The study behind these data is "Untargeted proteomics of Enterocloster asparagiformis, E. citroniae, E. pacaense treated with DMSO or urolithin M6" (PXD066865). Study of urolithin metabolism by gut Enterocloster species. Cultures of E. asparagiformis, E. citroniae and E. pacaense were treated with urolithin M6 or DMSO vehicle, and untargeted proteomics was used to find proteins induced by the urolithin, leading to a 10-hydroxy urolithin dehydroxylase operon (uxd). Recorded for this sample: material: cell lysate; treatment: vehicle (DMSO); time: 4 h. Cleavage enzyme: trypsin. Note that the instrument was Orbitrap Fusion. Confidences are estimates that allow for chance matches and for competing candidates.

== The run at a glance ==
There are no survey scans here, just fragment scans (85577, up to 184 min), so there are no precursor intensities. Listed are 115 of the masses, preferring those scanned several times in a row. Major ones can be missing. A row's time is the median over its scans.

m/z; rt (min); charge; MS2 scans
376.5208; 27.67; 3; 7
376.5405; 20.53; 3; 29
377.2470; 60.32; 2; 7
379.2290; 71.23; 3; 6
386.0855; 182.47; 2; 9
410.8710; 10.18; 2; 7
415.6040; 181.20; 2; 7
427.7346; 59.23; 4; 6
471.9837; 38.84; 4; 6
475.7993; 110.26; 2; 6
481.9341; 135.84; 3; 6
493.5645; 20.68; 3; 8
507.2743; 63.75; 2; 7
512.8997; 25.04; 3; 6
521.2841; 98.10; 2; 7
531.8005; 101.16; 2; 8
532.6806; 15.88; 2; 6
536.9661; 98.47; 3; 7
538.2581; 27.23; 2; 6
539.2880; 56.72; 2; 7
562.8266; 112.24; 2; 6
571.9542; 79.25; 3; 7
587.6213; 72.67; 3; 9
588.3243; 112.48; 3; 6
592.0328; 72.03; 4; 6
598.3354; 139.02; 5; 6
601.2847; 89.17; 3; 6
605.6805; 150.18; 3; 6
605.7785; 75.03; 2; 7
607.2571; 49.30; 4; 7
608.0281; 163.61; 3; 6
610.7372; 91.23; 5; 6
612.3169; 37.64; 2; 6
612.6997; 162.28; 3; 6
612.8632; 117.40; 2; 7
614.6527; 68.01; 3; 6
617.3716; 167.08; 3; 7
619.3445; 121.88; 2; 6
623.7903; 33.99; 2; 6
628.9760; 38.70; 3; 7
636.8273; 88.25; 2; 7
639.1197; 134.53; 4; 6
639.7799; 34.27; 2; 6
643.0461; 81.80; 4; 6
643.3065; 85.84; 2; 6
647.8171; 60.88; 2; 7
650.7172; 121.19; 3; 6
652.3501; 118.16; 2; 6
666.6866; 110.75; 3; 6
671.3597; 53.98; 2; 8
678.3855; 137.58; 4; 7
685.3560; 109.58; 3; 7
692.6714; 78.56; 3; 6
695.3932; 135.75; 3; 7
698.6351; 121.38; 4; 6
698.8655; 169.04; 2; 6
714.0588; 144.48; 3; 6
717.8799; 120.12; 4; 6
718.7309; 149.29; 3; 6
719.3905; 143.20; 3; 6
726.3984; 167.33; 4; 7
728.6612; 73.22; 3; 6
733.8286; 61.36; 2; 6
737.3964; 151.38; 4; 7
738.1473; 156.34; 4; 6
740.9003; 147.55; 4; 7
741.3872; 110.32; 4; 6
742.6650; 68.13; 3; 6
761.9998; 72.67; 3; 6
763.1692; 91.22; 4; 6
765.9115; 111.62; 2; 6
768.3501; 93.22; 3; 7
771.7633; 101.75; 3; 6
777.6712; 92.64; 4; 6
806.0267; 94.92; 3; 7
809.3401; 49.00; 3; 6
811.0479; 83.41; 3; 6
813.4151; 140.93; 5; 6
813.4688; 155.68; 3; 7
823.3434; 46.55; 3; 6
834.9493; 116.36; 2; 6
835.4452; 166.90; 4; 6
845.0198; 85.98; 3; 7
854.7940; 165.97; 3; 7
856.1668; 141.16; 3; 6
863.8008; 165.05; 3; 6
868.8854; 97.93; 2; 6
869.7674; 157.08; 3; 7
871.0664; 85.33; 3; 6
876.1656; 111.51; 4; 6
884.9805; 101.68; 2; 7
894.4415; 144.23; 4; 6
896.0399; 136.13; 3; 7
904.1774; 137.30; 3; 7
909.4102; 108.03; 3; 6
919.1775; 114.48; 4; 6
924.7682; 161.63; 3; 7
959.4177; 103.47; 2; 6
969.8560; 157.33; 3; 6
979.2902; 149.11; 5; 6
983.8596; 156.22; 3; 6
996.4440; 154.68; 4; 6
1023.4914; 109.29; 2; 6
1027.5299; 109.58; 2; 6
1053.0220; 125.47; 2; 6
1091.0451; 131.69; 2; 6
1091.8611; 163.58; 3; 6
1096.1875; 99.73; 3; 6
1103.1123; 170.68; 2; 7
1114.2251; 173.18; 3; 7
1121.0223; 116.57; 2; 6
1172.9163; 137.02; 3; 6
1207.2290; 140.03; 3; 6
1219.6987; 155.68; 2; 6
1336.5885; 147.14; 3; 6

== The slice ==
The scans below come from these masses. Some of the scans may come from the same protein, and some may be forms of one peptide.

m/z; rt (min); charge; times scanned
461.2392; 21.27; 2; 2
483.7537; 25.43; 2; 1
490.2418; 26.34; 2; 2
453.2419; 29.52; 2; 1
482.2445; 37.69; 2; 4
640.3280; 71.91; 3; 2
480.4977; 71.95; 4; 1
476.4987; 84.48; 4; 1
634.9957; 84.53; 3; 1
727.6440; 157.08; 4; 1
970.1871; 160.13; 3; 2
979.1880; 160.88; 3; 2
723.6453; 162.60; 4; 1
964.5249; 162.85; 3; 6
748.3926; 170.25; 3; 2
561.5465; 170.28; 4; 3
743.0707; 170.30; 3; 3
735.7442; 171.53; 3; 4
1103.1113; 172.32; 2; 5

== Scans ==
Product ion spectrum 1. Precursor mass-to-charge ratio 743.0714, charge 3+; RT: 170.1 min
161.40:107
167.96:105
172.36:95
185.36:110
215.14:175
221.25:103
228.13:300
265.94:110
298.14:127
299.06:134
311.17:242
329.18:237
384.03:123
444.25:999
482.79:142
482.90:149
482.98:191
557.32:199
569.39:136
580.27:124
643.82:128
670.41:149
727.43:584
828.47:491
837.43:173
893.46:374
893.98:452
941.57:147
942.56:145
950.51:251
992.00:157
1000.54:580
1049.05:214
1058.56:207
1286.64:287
Fragment assignments: 444.25 y4 | 557.32 y5 +I | 670.41 y6 +I | 727.43 y7 +G | 828.47 y8 +T | 941.57 y9 +L | 893.46 y16++ | 1000.54 y18++ +TI | 228.13 b2 +IN | 329.18 b3 +T | 1286.64 b11 | 1049.05 y19-NH3++ | 311.17 b3-H2O | 215.14 internal TI | 298.14 internal PAE
Likeliest peptide: INTILQSAFFELTGIIPAEK, carrying a sodium ion in place of a proton (+21.982 Da) at an undetermined site - toss-up
Protein: Pyruvate:ferredoxin oxidoreductase (nifJ, A0A3E2VL12, Enterocloster citroniae), if the peptide is right

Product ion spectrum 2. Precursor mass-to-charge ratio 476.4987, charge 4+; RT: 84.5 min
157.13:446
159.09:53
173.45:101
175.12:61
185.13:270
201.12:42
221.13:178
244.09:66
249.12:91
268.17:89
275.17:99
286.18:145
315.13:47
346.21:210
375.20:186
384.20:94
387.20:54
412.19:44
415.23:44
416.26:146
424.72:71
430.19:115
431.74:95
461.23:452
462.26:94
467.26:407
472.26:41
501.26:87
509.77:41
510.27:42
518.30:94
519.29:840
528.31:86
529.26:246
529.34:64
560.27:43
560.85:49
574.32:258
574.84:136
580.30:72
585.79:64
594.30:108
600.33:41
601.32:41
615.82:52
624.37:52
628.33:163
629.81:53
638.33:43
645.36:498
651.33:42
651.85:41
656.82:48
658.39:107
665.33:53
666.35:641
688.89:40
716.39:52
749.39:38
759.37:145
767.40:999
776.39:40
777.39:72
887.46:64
Fragment assignments: 275.17 y3 +GAK | 346.21 y4 +A | 461.23 y5 +D | 574.32 y6 +I | 645.36 y7 +A | 716.39 y8 +A | 638.33 y12++ | 430.19 b4 | 529.26 b5 +V | 628.33 b6 +V | 759.37 b7 +M | 887.46 b8 +K | 594.30 b10++ +NW | 629.81 b11++ +A | 665.33 b12++ +A | 201.12 y2-NH3 | 585.79 b10-NH3++ | 656.82 b12-NH3++ | 501.26 a5 | 600.33 a6 | 244.09 internal DAG | 315.13 internal DAGA | 560.27 internal MKNW | 159.09 immonium W
Likeliest peptide: KGEDVVMKNWAAIDAGAK - near certain
Protein: Pyruvate:ferredoxin oxidoreductase (nifJ, A0A3E2VL12, Enterocloster citroniae)

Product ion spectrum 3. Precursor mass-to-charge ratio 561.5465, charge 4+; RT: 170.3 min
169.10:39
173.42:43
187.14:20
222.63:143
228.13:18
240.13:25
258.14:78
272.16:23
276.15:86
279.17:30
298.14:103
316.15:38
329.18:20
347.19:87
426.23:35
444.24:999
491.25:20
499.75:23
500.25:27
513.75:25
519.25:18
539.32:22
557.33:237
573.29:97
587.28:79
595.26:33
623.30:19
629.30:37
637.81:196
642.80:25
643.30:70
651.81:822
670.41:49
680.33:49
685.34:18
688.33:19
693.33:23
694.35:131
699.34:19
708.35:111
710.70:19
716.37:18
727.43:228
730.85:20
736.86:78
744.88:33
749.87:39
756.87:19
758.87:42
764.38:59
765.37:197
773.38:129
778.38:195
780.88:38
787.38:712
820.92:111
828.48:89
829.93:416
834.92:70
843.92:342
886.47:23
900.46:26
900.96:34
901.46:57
Fragment assignments: 276.15 y2 +EK | 347.19 y3 +A | 444.24 y4 +P | 222.63 y4++ | 557.33 y5 +I | 279.17 y5++ | 670.41 y6 +I | 727.43 y7 +G | 828.48 y8 +T | 780.88 y14++ | 901.46 y16++ +LQ | 228.13 b2 +IN | 329.18 b3 +T | 258.14 y2-H2O | 426.23 y4-H2O | 539.32 y5-H2O | 272.16 internal LTG | 298.14 internal PAE
Likeliest peptide: INTILQSAFFELTGIIPAEK, carrying a calcium ion in place of two protons (+37.947 Da) at an undetermined site - very likely
Protein: Pyruvate:ferredoxin oxidoreductase (nifJ, A0A3E2VL12, Enterocloster citroniae)

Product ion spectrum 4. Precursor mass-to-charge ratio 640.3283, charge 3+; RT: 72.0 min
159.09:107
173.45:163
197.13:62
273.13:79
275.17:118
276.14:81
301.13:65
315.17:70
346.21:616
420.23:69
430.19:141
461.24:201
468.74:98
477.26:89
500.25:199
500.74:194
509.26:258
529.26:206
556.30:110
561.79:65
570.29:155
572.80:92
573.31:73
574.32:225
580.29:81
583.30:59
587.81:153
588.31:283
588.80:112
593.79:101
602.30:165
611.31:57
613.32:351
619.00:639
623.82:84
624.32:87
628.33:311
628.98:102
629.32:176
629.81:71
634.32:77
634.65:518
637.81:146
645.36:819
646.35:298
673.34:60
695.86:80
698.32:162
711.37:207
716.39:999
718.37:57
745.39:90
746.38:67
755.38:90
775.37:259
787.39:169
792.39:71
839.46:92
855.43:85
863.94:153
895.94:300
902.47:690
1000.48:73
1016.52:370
Against scan 2, this peptide measures about 16.00 Da heavier. Shared peaks include scan 2's b5, b6, y3, y4, y5, y6, y7 and y8. Shifted by that mass, divided by the ion's charge: scan 2's b7 to 775.37, b10++ to 602.30, b11++ to 637.81, b12++ to 673.34.
Fragment assignments: 275.17 y3 +GAK | 346.21 y4 +A | 461.24 y5 +D | 574.32 y6 +I | 645.36 y7 +A | 716.39 y8 +A | 902.47 y9 +W | 1016.52 y10 +N | 572.80 y11++ +K | 695.86 y13++ +VM[+15.9949] | 745.39 y14++ +V | 895.94 y17++ +GED | 315.17 b3 +KGE | 430.19 b4 +D | 529.26 b5 +V | 628.33 b6 +V | 775.37 b7 +M[+15.9949] | 509.26 b9++ +KN | 602.30 b10++ +W | 637.81 b11++ +A | 673.34 b12++ +A | 787.39 b14++ +ID | 863.94 y17-CH4SO++ | 611.31 b6-NH3 | 711.37 b7-CH4SO | 1000.48 b9-NH3 | 500.25 b9-H2O++ | 500.74 b9-NH3++ | 593.79 b10-NH3++ | 619.00 precursor-CH4SO+++ | 634.32 precursor-H2O+++ | 634.65 precursor-NH3+++ | 273.13 internal NW-CO | 276.14 internal M[+15.9949]K | 301.13 internal NW | 159.09 immonium W
Likeliest peptide: KGEDVVM[+15.9949]KNWAAIDAGAK - near certain
Protein: Pyruvate:ferredoxin oxidoreductase (nifJ, A0A3E2VL12, Enterocloster citroniae)

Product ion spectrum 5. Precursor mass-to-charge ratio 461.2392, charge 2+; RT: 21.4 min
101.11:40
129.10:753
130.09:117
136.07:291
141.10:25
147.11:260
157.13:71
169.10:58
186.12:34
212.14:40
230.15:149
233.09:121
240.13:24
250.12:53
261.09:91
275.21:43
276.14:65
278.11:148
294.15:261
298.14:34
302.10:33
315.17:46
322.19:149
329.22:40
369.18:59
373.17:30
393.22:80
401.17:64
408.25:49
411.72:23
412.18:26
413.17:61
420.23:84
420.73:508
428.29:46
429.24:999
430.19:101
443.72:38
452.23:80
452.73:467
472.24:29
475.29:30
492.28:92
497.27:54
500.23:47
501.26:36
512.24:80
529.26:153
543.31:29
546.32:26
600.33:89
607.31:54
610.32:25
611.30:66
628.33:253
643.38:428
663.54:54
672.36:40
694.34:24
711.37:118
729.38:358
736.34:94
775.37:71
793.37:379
Compared with scan 4, the neutral mass is about 997.50 Da lighter. The peaks in common include that scan's b3, b4, b5, b6 and b7.
Fragment assignments: 147.11 y1 +K | 294.15 y2 +M[+15.9949] | 393.22 y3 +V | 492.28 y4 +V | 607.31 y5 +D | 793.37 y7 +GE | 186.12 b2 +KG | 315.17 b3 +E | 430.19 b4 +D | 529.26 b5 +V | 628.33 b6 +V | 775.37 b7 +M[+15.9949] | 129.10 y1-H2O | 130.09 y1-NH3 | 230.15 y2-CH4SO | 276.14 y2-H2O | 329.22 y3-CH4SO | 428.29 y4-CH4SO | 543.31 y5-CH4SO | 672.36 y6-CH4SO | 729.38 y7-CH4SO | 169.10 b2-NH3 | 298.14 b3-NH3 | 412.18 b4-H2O | 413.17 b4-NH3 | 512.24 b5-NH3 | 610.32 b6-H2O | 611.30 b6-NH3 | 711.37 b7-CH4SO | 101.11 a1 | 501.26 a5 | 600.33 a6 | 429.24 precursor-CH4SO++ | 452.23 precursor-H2O++ | 452.73 precursor-NH3++ | 302.10 internal GED | 401.17 internal GEDV
Likeliest peptide: KGEDVVM[+15.9949]K - near certain
Protein: Pyruvate:ferredoxin oxidoreductase (nifJ, A0A3E2VL12, Enterocloster citroniae)

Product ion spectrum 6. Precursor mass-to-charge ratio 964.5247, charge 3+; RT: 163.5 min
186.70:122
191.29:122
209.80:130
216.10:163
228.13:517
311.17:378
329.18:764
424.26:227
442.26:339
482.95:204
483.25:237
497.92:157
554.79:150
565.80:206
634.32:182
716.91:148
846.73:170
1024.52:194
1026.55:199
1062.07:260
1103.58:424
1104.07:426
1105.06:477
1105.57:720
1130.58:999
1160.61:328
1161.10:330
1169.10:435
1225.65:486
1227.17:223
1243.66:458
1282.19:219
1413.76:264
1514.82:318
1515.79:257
Against scan 3, the neutral mass is about 648.40 Da heavier. Shared peaks include that scan's b2 and b3. Moved by the same mass, divided by the ion's charge: scan 3's y14++ to 1105.06 (y20++ here), y16++ to 1225.65 (y22++ here).
Fragment assignments: 634.32 y5 | 1130.58 y10 | 1243.66 y11 +I | 1413.76 y13 +GI | 1514.82 y14 +T | 1105.06 y20++ | 1169.10 y21++ +Q | 1225.65 y22++ +L | 1282.19 y23++ +I | 228.13 b2 +IN | 329.18 b3 +T | 442.26 b4 +I | 311.17 b3-H2O | 424.26 b4-H2O | 216.10 internal NT | 1105.57 y20++ M+1
Likeliest peptide: INTILQSAFFELTGIIPAEKANELMK - very likely
Protein: Pyruvate:ferredoxin oxidoreductase (nifJ, A0A3E2VL12, Enterocloster citroniae)

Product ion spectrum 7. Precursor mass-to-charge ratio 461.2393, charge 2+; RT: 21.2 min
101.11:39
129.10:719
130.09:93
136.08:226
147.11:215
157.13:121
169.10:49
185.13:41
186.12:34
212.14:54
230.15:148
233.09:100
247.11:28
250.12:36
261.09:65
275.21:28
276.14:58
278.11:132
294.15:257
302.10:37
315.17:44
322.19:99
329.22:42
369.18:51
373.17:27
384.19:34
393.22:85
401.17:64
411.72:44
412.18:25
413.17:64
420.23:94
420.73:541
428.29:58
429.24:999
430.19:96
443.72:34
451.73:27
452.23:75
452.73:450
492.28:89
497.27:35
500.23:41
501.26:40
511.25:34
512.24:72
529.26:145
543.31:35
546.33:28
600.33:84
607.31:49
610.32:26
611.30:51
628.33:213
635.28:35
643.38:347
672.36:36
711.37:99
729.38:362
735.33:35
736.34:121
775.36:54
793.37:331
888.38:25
Same precursor as scan 5 and at about the same time. Shared peaks include that scan's b6, b7, y1, y2, y3, y4, y5 and y7.
Fragment assignments: 147.11 y1 +K | 294.15 y2 +M[+15.9949] | 393.22 y3 +V | 492.28 y4 +V | 607.31 y5 +D | 793.37 y7 +GE | 186.12 b2 +KG | 315.17 b3 +E | 430.19 b4 +D | 529.26 b5 +V | 628.33 b6 +V | 775.36 b7 +M[+15.9949] | 129.10 y1-H2O | 130.09 y1-NH3 | 230.15 y2-CH4SO | 276.14 y2-H2O | 329.22 y3-CH4SO | 428.29 y4-CH4SO | 543.31 y5-CH4SO | 672.36 y6-CH4SO | 729.38 y7-CH4SO | 169.10 b2-NH3 | 412.18 b4-H2O | 413.17 b4-NH3 | 511.25 b5-H2O | 512.24 b5-NH3 | 610.32 b6-H2O | 611.30 b6-NH3 | 711.37 b7-CH4SO | 101.11 a1 | 501.26 a5 | 600.33 a6 | 429.24 precursor-CH4SO++ | 452.23 precursor-H2O++ | 452.73 precursor-NH3++ | 302.10 internal GED | 401.17 internal GEDV
Likeliest peptide: KGEDVVM[+15.9949]K - near certain
Protein: Pyruvate:ferredoxin oxidoreductase (nifJ, A0A3E2VL12, Enterocloster citroniae)

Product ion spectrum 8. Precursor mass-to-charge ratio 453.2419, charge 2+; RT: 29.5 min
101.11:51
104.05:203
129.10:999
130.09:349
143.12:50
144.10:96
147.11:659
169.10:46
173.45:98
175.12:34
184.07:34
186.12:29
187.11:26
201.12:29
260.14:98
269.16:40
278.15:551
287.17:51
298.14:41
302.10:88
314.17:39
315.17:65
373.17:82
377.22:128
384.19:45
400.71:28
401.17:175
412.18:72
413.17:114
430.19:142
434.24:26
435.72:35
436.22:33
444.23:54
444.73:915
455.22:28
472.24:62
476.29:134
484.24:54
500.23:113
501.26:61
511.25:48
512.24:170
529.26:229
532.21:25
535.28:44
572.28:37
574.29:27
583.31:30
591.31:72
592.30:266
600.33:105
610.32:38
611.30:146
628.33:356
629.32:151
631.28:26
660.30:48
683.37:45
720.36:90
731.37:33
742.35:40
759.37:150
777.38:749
Compared with scan 5, this peptide measures about 15.99 Da lighter. Shared peaks include scan 5's b2, b3, b4, b5, b6 and y1. Shifted by that mass: that scan's b7 to 759.37, y2 to 278.15, y3 to 377.22, y4 to 476.29, y5 to 591.31.
Fragment assignments: 147.11 y1 +K | 278.15 y2 +M | 377.22 y3 +V | 476.29 y4 +V | 591.31 y5 +D | 720.36 y6 +E | 777.38 y7 +G | 186.12 b2 +KG | 315.17 b3 +E | 430.19 b4 +D | 529.26 b5 +V | 628.33 b6 +V | 759.37 b7 +M | 129.10 y1-H2O | 130.09 y1-NH3 | 260.14 y2-H2O | 574.29 y5-NH3 | 169.10 b2-NH3 | 298.14 b3-NH3 | 412.18 b4-H2O | 413.17 b4-NH3 | 511.25 b5-H2O | 512.24 b5-NH3 | 610.32 b6-H2O | 611.30 b6-NH3 | 742.35 b7-NH3 | 101.11 a1 | 287.17 a3 | 600.33 a6 | 731.37 a7 | 444.23 precursor-H2O++ | 444.73 precursor-NH3++ | 302.10 internal GED | 314.17 internal DVV | 401.17 internal GEDV | 104.05 immonium M
Likeliest peptide: KGEDVVMK - near certain
Protein: Pyruvate:ferredoxin oxidoreductase (nifJ, A0A3E2VL12, Enterocloster citroniae)

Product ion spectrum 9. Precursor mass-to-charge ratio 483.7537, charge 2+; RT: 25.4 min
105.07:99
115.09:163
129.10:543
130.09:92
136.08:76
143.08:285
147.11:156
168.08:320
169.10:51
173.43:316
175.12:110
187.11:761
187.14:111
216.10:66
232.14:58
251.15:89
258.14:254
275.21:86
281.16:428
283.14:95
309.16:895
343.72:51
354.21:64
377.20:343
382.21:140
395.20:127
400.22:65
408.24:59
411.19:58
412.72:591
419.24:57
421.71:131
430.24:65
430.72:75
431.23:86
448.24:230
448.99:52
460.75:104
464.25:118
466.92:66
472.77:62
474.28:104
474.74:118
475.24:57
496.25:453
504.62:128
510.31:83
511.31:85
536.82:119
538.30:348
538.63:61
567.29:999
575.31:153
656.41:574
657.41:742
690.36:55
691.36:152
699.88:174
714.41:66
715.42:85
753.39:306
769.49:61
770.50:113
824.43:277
Fragment assignments: 175.12 y1 +R | 232.14 y2 +G | 395.20 y3 +Y | 496.25 y4 +T | 567.29 y5 +A | 753.39 y6 +K[+58.0055] | 377.20 y6++ | 824.43 y7 +A | 412.72 y7++ | 448.24 y8++ +A | 143.08 b2 +AA | 400.22 b4 +AK[+58.0055] | 382.21 b4-H2O | 115.09 a2 | 136.08 immonium Y
Likeliest peptide: AAAK[+58.0055]ATYGR - likely
Protein: Pyruvate:ferredoxin oxidoreductase (nifJ, A0A3E2VL12, Enterocloster citroniae), if the peptide is right

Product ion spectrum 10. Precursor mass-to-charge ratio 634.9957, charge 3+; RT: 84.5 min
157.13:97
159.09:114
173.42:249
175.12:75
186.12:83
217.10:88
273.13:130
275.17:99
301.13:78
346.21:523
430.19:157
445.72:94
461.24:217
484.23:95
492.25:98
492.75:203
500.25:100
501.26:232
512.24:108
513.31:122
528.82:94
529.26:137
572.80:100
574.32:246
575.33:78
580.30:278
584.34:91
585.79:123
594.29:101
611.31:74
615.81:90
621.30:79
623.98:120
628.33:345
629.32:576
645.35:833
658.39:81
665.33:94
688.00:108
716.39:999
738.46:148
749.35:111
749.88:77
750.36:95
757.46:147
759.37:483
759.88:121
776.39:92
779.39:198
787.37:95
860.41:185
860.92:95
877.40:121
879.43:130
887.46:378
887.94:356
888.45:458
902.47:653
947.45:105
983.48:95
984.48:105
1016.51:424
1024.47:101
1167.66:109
Same neutral mass as scan 2, at another charge and at about the same time. Recurring here: that scan's b10++, b12++, y3, y4, y5, y6, y7 and y8.
Fragment assignments: 275.17 y3 +GAK | 346.21 y4 +A | 461.24 y5 +D | 574.32 y6 +I | 645.35 y7 +A | 716.39 y8 +A | 902.47 y9 +W | 1016.51 y10 +N | 572.80 y11++ +K | 887.94 y17++ | 186.12 b2 +KG | 430.19 b4 +ED | 529.26 b5 +V | 628.33 b6 +V | 759.37 b7 +M | 887.46 b8 +K | 501.26 b9++ +N | 594.29 b10++ +W | 665.33 b12++ +AA | 779.39 b14++ +ID | 500.25 y10-NH3++ | 879.43 y17-NH3++ | 611.31 b6-NH3 | 984.48 b9-NH3 | 492.25 b9-H2O++ | 492.75 b9-NH3++ | 585.79 b10-NH3++ | 621.30 b11-NH3++ | 629.32 precursor-NH3+++ | 273.13 internal NW-CO | 301.13 internal NW | 159.09 immonium W | 888.45 y17++ M+1
Likeliest peptide: KGEDVVMKNWAAIDAGAK - near certain
Protein: Pyruvate:ferredoxin oxidoreductase (nifJ, A0A3E2VL12, Enterocloster citroniae)

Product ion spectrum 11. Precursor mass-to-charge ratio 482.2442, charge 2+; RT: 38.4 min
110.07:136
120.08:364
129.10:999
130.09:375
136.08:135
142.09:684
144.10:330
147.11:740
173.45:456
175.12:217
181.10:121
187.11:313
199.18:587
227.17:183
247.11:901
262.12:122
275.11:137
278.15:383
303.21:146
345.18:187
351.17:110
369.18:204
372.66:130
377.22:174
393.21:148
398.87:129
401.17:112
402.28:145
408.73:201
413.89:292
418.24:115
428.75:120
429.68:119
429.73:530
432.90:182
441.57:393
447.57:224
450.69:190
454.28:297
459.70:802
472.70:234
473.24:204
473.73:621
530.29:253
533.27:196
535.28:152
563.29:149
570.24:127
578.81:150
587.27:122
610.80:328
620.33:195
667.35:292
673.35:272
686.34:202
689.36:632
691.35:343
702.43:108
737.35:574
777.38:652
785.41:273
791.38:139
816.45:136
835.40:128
Against scan 8, this peptide measures about 58.00 Da heavier. Shared peaks include that scan's y1, y2, y3 and y7. Moved by the same mass: that scan's b5 to 587.27, b6 to 686.34.
Fragment assignments: 147.11 y1 +K | 278.15 y2 +M | 377.22 y3 +V | 777.38 y7 | 587.27 b5 | 686.34 b6 +V | 129.10 y1-H2O | 130.09 y1-NH3 | 570.24 b5-NH3 | 473.24 precursor-H2O++ | 473.73 precursor-NH3++ | 401.17 internal GEDV
Likeliest peptide: K[+58.0055]GEDVVMK - likely
Protein: Pyruvate:ferredoxin oxidoreductase (nifJ, A0A3E2VL12, Enterocloster citroniae), if the peptide is right

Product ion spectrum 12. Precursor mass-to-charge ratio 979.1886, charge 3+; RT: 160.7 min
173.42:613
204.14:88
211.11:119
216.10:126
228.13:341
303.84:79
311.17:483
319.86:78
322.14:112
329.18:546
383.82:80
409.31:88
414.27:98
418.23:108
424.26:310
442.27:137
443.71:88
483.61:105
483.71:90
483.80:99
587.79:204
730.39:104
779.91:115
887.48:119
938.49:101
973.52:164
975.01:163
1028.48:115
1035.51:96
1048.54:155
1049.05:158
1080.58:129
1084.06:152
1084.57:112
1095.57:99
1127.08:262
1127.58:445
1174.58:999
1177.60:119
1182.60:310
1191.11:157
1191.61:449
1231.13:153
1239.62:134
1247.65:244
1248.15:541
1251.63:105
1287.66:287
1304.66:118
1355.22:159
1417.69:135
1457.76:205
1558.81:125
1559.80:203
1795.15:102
Fragment assignments: nothing assigned
Likeliest peptide: unassigned

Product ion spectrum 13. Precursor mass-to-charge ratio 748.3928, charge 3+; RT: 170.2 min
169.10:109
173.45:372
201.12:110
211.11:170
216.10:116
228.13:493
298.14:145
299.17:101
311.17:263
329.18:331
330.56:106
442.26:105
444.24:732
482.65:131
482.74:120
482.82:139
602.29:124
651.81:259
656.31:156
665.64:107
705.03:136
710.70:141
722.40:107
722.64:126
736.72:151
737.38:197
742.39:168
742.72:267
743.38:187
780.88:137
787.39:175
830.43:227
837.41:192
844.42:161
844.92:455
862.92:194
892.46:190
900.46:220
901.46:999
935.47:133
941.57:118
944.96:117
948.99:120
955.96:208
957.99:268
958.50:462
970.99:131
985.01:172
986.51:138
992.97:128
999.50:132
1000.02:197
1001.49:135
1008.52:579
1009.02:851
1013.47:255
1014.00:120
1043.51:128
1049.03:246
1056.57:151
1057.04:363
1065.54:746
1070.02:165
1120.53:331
Fragment assignments: 444.24 y4 | 941.57 y9 | 737.38 y13++ | 780.88 y14++ +S | 844.92 y15++ +Q | 901.46 y16++ +L | 957.99 y17++ +I | 1008.52 y18++ +T | 1065.54 y19++ +N | 228.13 b2 +IN | 329.18 b3 +T | 442.26 b4 +I | 892.46 y16-H2O++ | 948.99 y17-H2O++ | 999.50 y18-H2O++ | 1000.02 y18-NH3++ | 1057.04 y19-NH3++ | 211.11 b2-NH3 | 311.17 b3-H2O | 742.39 precursor-H2O+++ | 742.72 precursor-NH3+++ | 169.10 internal PA | 216.10 internal NT | 298.14 internal PAE | 958.50 y17++ M+1 | 1009.02 y18++ M+1
Likeliest peptide: INTILQSAFFELTGIIPAEK with a calcium ion in place of two protons (+37.947 Da); the site is not settled - toss-up
Protein: Pyruvate:ferredoxin oxidoreductase (nifJ, A0A3E2VL12, Enterocloster citroniae), if the peptide is right

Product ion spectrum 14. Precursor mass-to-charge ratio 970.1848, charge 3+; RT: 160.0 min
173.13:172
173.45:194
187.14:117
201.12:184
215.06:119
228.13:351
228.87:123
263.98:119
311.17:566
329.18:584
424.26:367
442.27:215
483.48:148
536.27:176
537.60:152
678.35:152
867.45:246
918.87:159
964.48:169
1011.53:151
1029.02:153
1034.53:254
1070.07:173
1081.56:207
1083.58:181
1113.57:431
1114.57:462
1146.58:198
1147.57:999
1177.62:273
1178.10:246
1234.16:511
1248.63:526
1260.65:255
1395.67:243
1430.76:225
Relative to scan 6, this peptide measures about 16.98 Da heavier. Recurring here: scan 6's b2, b3 and b4. Moved by the same mass, divided by the ion's charge: that scan's y10 to 1147.57, y11 to 1260.65, y13 to 1430.76, y20++ to 1113.57, y22++ to 1234.16.
Fragment assignments: 536.27 y4 | 1147.57 y10 | 1260.65 y11 +I | 1430.76 y13 +GI | 1034.53 y18++ | 1070.07 y19++ +A | 1113.57 y20++ +S | 1177.62 y21++ +Q | 1234.16 y22++ +L | 228.13 b2 +IN | 329.18 b3 +T | 442.27 b4 +I | 311.17 b3-H2O | 424.26 b4-H2O
Likeliest peptide: INTILQSAFFELTGIIPAEKAN[+0.9840]ELM[+15.9949]K - very likely
Protein: Pyruvate:ferredoxin oxidoreductase (nifJ, A0A3E2VL12, Enterocloster citroniae)

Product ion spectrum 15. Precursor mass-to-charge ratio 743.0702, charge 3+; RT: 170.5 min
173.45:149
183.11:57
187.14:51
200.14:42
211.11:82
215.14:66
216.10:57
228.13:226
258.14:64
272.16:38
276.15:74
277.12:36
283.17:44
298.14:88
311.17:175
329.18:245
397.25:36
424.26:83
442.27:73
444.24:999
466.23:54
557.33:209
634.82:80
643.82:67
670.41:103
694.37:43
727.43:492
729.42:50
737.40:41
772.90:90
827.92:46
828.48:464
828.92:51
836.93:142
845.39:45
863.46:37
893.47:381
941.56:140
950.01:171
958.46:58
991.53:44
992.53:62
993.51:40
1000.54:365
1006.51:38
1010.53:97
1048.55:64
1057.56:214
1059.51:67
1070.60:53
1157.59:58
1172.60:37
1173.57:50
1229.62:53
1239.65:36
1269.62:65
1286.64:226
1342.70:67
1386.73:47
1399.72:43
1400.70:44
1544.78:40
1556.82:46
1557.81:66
Fragment assignments: nothing assigned
Likeliest peptide: none found

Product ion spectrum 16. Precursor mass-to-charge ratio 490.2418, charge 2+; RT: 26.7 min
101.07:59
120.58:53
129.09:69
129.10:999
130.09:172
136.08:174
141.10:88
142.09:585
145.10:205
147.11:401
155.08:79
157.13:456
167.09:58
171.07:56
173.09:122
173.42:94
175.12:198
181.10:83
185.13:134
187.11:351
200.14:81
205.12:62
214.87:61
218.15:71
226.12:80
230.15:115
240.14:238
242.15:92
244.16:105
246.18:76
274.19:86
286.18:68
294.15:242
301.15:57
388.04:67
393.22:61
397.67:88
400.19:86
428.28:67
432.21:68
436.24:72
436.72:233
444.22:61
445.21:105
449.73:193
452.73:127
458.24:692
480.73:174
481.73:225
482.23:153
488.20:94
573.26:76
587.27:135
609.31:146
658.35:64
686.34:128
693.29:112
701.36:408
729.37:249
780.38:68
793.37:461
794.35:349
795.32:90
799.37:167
Compared with scan 7, the neutral mass is about 58.00 Da heavier. Shared peaks include that scan's y1, y2, y3 and y7. Shifted by that mass: that scan's b4 to 488.20, b5 to 587.27, b6 to 686.34.
Fragment assignments: 147.11 y1 +K | 294.15 y2 +M[+15.9949] | 393.22 y3 +V | 793.37 y7 | 488.20 b4 | 587.27 b5 +V | 686.34 b6 +V | 129.10 y1-H2O | 130.09 y1-NH3 | 230.15 y2-CH4SO | 428.28 y4-CH4SO | 729.37 y7-CH4SO | 226.12 b2-H2O | 458.24 precursor-CH4SO++ | 481.73 precursor-NH3++
Likeliest peptide: K[+58.0055]GEDVVM[+15.9949]K - likely
Protein: Pyruvate:ferredoxin oxidoreductase (nifJ, A0A3E2VL12, Enterocloster citroniae), if the peptide is right

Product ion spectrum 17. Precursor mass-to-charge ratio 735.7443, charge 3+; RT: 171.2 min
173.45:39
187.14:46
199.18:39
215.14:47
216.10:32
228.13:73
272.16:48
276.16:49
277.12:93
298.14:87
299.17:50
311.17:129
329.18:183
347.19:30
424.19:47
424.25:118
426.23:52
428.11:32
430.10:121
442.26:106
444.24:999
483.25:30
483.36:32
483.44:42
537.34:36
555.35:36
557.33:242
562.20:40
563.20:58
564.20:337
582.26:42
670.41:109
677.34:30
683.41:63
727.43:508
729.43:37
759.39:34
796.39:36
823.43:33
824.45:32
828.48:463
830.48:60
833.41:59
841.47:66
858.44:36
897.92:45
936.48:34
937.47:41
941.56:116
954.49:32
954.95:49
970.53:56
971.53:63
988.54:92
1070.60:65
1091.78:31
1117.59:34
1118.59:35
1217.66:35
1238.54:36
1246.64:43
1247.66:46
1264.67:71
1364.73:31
Relative to scan 3, this peptide measures about 37.95 Da lighter. Shared peaks include scan 3's b3, y2, y3, y4, y5, y6, y7 and y8.
Fragment assignments: 276.16 y2 +EK | 347.19 y3 +A | 444.24 y4 +P | 557.33 y5 +I | 670.41 y6 +I | 727.43 y7 +G | 828.48 y8 +T | 941.56 y9 +L | 1070.60 y10 +E | 1217.66 y11 +F | 1364.73 y12 +F | 228.13 b2 +IN | 329.18 b3 +T | 442.26 b4 +I | 555.35 b5 +L | 683.41 b6 +Q | 841.47 b8 +SA | 988.54 b9 +F | 426.23 y4-H2O | 311.17 b3-H2O | 424.25 b4-H2O | 537.34 b5-H2O | 824.45 b8-NH3 | 970.53 b9-H2O | 971.53 b9-NH3 | 1117.59 b10-H2O | 1118.59 b10-NH3 | 1246.64 b11-H2O | 187.14 internal TI-CO | 215.14 internal TI | 216.10 internal NT | 272.16 internal LTG | 277.12 internal FE | 298.14 internal PAE
Likeliest peptide: INTILQSAFFELTGIIPAEK - near certain
Protein: Pyruvate:ferredoxin oxidoreductase (nifJ, A0A3E2VL12, Enterocloster citroniae)

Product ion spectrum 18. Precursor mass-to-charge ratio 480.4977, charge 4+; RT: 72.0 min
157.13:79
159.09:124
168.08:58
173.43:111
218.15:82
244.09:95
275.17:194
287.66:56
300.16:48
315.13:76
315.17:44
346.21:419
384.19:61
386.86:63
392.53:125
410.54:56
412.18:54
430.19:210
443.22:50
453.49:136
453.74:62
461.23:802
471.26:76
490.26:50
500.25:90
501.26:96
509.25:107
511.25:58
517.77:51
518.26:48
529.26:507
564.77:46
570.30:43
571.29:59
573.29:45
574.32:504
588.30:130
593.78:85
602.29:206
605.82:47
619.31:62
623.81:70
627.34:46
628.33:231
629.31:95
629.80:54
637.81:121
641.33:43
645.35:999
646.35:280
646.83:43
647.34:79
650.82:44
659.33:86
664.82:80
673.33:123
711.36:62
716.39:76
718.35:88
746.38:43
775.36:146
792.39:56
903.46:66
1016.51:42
The same neutral mass as scan 4, in a different charge state and at about the same time. Recurring here: that scan's b12++, y3, y4, y5, y6, y7, y8 and y10.
Fragment assignments: 218.15 y2 +AK | 275.17 y3 +G | 346.21 y4 +A | 461.23 y5 +D | 574.32 y6 +I | 287.66 y6++ | 645.35 y7 +A | 716.39 y8 +A | 1016.51 y10 +NW | 315.17 b3 +KGE | 430.19 b4 +D | 529.26 b5 +V | 628.33 b6 +V | 775.36 b7 +M[+15.9949] | 903.46 b8 +K | 509.25 b9++ +N | 602.29 b10++ +W | 637.81 b11++ +A | 673.33 b12++ +A | 443.22 y5-H2O | 627.34 y7-H2O | 412.18 b4-H2O | 511.25 b5-H2O | 711.36 b7-CH4SO | 500.25 b9-H2O++ | 593.78 b10-NH3++ | 664.82 b12-NH3++ | 501.26 a5 | 244.09 internal DAG | 300.16 internal AID | 315.13 internal DAGA | 159.09 immonium W
Likeliest peptide: KGEDVVM[+15.9949]KNWAAIDAGAK - near certain
Protein: Pyruvate:ferredoxin oxidoreductase (nifJ, A0A3E2VL12, Enterocloster citroniae)

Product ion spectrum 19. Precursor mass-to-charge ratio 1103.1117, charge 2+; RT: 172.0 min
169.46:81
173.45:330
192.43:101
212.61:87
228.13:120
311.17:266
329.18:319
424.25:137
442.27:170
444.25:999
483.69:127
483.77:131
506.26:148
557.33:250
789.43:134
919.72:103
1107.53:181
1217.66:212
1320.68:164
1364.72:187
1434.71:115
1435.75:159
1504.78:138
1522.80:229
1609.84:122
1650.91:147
Same neutral mass as scan 17, in a different charge state. Shared peaks include that scan's b2, b3, b4, y4, y5, y11 and y12.
Fragment assignments: 444.25 y4 | 557.33 y5 +I | 1217.66 y11 | 1364.72 y12 +F | 1522.80 y14 +SA | 228.13 b2 +IN | 329.18 b3 +T | 442.27 b4 +I | 1504.78 y14-H2O | 311.17 b3-H2O | 424.25 b4-H2O
Likeliest peptide: INTILQSAFFELTGIIPAEK - very likely
Protein: Pyruvate:ferredoxin oxidoreductase (nifJ, A0A3E2VL12, Enterocloster citroniae)

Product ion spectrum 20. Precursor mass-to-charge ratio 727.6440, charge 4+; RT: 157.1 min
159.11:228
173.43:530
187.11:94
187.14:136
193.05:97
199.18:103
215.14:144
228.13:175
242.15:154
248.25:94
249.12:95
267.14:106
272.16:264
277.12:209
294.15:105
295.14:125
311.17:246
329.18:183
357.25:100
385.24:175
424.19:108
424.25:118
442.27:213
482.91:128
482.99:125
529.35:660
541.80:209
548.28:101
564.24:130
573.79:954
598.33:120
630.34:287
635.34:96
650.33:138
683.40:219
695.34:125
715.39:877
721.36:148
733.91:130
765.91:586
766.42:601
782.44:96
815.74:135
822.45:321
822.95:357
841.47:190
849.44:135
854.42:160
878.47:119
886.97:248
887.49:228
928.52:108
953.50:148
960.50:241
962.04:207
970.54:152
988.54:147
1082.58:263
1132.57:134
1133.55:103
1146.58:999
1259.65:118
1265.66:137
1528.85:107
Against scan 14, this peptide measures about 0.99 Da lighter. Recurring here: that scan's b2, b3 and b4. Shifted by that mass: scan 14's y10 to 1146.58, y11 to 1259.65.
Fragment assignments: 294.15 y2 +M[+15.9949]K | 650.33 y5 +NEL | 721.36 y6 +A | 849.44 y7 +K | 1146.58 y10 +PAE | 573.79 y10++ | 1259.65 y11 +I | 630.34 y11++ | 715.39 y13++ +GI | 765.91 y14++ +T | 822.45 y15++ +L | 886.97 y16++ +E | 960.50 y17++ +F | 228.13 b2 +IN | 329.18 b3 +T | 442.27 b4 +I | 683.40 b6 +LQ | 841.47 b8 +SA | 988.54 b9 +F | 277.12 y2-NH3 | 1082.58 y10-CH4SO | 541.80 y10-CH4SO++ | 733.91 y14-CH4SO++ | 878.47 y16-NH3++ | 311.17 b3-H2O | 424.25 b4-H2O | 970.54 b9-H2O | 187.14 internal TI-CO | 215.14 internal TI | 242.15 internal LQ | 272.16 internal LTG | 295.14 internal FF | 385.24 internal LTGI | 766.42 y14++ M+1 | 822.95 y15++ M+1
Likeliest peptide: INTILQSAFFELTGIIPAEKANELM[+15.9949]K - near certain
Protein: Pyruvate:ferredoxin oxidoreductase (nifJ, A0A3E2VL12, Enterocloster citroniae)

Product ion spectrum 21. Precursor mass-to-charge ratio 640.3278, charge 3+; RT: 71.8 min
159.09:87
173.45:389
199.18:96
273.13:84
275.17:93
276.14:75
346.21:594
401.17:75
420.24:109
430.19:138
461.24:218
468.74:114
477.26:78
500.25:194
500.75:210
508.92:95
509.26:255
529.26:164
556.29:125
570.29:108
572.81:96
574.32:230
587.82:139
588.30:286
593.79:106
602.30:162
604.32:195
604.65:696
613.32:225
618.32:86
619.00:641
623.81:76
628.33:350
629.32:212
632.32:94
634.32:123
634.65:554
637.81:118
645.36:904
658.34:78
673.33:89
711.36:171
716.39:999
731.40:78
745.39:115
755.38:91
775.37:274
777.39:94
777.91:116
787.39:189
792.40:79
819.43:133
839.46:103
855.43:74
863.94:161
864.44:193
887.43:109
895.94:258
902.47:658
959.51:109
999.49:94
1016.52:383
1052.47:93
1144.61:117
The same neutral mass as scan 18, in a different charge state and at about the same time. Shared peaks include that scan's b12++, y3, y4, y5, y6, y7, y8 and y10.
Fragment assignments: 275.17 y3 +GAK | 346.21 y4 +A | 461.24 y5 +D | 574.32 y6 +I | 645.36 y7 +A | 716.39 y8 +A | 902.47 y9 +W | 1016.52 y10 +N | 1144.61 y11 +K | 572.81 y11++ | 745.39 y14++ +VVM[+15.9949] | 895.94 y17++ +GED | 430.19 b4 | 529.26 b5 +V | 628.33 b6 +V | 775.37 b7 +M[+15.9949] | 509.26 b9++ +KN | 602.30 b10++ +W | 637.81 b11++ +A | 673.33 b12++ +A | 787.39 b14++ +ID | 863.94 y17-CH4SO++ | 887.43 y17-NH3++ | 711.36 b7-CH4SO | 839.46 b8-CH4SO | 999.49 b9-H2O | 500.25 b9-H2O++ | 500.75 b9-NH3++ | 593.79 b10-NH3++ | 619.00 precursor-CH4SO+++ | 634.32 precursor-H2O+++ | 634.65 precursor-NH3+++ | 276.14 internal M[+15.9949]K | 401.17 internal GEDV | 159.09 immonium W | 864.44 y17-CH4SO++ M+1
Likeliest peptide: KGEDVVM[+15.9949]KNWAAIDAGAK - near certain
Protein: Pyruvate:ferredoxin oxidoreductase (nifJ, A0A3E2VL12, Enterocloster citroniae)

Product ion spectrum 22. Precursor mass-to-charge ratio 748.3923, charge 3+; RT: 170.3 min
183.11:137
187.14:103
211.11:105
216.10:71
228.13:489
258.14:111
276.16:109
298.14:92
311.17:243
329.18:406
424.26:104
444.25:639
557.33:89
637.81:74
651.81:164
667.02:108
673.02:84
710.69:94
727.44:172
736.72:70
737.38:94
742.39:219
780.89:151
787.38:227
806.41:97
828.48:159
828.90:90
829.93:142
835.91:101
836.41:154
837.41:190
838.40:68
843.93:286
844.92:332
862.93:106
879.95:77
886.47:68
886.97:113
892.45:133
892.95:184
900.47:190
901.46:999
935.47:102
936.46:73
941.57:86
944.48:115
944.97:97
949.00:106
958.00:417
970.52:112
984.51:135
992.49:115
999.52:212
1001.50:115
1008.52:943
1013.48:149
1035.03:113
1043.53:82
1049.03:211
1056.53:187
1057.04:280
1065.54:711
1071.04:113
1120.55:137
The same neutral mass as scan 3, at another charge and at about the same time. The peaks in common include scan 3's b3, y2, y4, y5, y7, y8, y14++ and y16++.
Fragment assignments: 276.16 y2 +EK | 444.25 y4 +PA | 557.33 y5 +I | 727.44 y7 +GI | 828.48 y8 +T | 941.57 y9 +L | 737.38 y13++ | 780.89 y14++ +S | 844.92 y15++ +Q | 901.46 y16++ +L | 958.00 y17++ +I | 1008.52 y18++ +T | 1065.54 y19++ +N | 228.13 b2 +IN | 329.18 b3 +T | 258.14 y2-H2O | 835.91 y15-H2O++ | 836.41 y15-NH3++ | 892.45 y16-H2O++ | 949.00 y17-H2O++ | 999.52 y18-H2O++ | 1056.53 y19-H2O++ | 1057.04 y19-NH3++ | 211.11 b2-NH3 | 311.17 b3-H2O | 424.26 b4-H2O | 742.39 precursor-H2O+++ | 216.10 internal NT | 298.14 internal PAE | 892.95 y16-H2O++ M+1
Likeliest peptide: INTILQSAFFELTGIIPAEK, carrying a calcium ion in place of two protons (+37.947 Da) at an undetermined site - very likely
Protein: Pyruvate:ferredoxin oxidoreductase (nifJ, A0A3E2VL12, Enterocloster citroniae)

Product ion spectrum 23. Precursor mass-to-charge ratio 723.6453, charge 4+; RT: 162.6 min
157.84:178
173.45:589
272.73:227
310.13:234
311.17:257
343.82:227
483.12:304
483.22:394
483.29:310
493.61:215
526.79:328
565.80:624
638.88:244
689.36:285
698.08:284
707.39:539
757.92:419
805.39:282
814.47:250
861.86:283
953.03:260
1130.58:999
Against scan 20, the neutral mass is about 15.99 Da lighter. Moved by the same mass, divided by the ion's charge: scan 20's y10 to 1130.58, y10++ to 565.80, y13++ to 707.39, y14++ to 757.92, y15++ to 814.47.
Fragment assignments: 1130.58 y10 | 565.80 y10++ | 707.39 y13++ +GII | 757.92 y14++ +T | 814.47 y15++ +L | 311.17 b3-H2O
Likeliest peptide: INTILQSAFFELTGIIPAEKANELMK - toss-up
Protein: Pyruvate:ferredoxin oxidoreductase (nifJ, A0A3E2VL12, Enterocloster citroniae), if the peptide is right

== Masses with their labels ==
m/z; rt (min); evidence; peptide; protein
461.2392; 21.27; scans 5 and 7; KGEDVVM[+15.9949]K; nifJ
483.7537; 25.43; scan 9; AAAK[+58.0055]ATYGR (uncertain); nifJ, if the peptide is right
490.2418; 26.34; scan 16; K[+58.0055]GEDVVM[+15.9949]K (uncertain); nifJ, if the peptide is right
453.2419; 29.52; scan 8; KGEDVVMK; nifJ
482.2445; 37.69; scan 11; K[+58.0055]GEDVVMK (uncertain); nifJ, if the peptide is right
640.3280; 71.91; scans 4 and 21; KGEDVVM[+15.9949]KNWAAIDAGAK; nifJ
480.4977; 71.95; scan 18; KGEDVVM[+15.9949]KNWAAIDAGAK; nifJ
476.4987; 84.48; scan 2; KGEDVVMKNWAAIDAGAK; nifJ
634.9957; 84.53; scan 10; KGEDVVMKNWAAIDAGAK; nifJ
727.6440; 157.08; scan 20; INTILQSAFFELTGIIPAEKANELM[+15.9949]K; nifJ
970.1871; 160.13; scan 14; INTILQSAFFELTGIIPAEKAN[+0.9840]ELM[+15.9949]K; nifJ
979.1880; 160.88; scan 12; unknown; -
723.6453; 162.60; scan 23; INTILQSAFFELTGIIPAEKANELMK (uncertain); nifJ, if the peptide is right
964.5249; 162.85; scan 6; INTILQSAFFELTGIIPAEKANELMK; nifJ
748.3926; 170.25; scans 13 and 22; INTILQSAFFELTGIIPAEK and a calcium ion in place of two protons (+37.947 Da), position not fixed by the fragments; nifJ
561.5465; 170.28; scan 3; INTILQSAFFELTGIIPAEK with a calcium ion in place of two protons (+37.947 Da) (unlocalised); nifJ
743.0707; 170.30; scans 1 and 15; INTILQSAFFELTGIIPAEK with a sodium ion in place of a proton (+21.982 Da) (unlocalised) (only a guess); nifJ, if the peptide is right
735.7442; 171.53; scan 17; INTILQSAFFELTGIIPAEK; nifJ
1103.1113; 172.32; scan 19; INTILQSAFFELTGIIPAEK; nifJ

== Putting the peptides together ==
- Scans 2, 3, 4, 5, 6, 7, 8, 10, 14, 17, 18, 19, 20, 21 and 22: 4 peptides of Pyruvate:ferredoxin oxidoreductase (nifJ, A0A3E2VL12, Enterocloster citroniae). These scans cover residues 555-580 and 590-607 of its 1178 residues. Scans 1, 9, 11, 13, 16 and 23 may belong here too.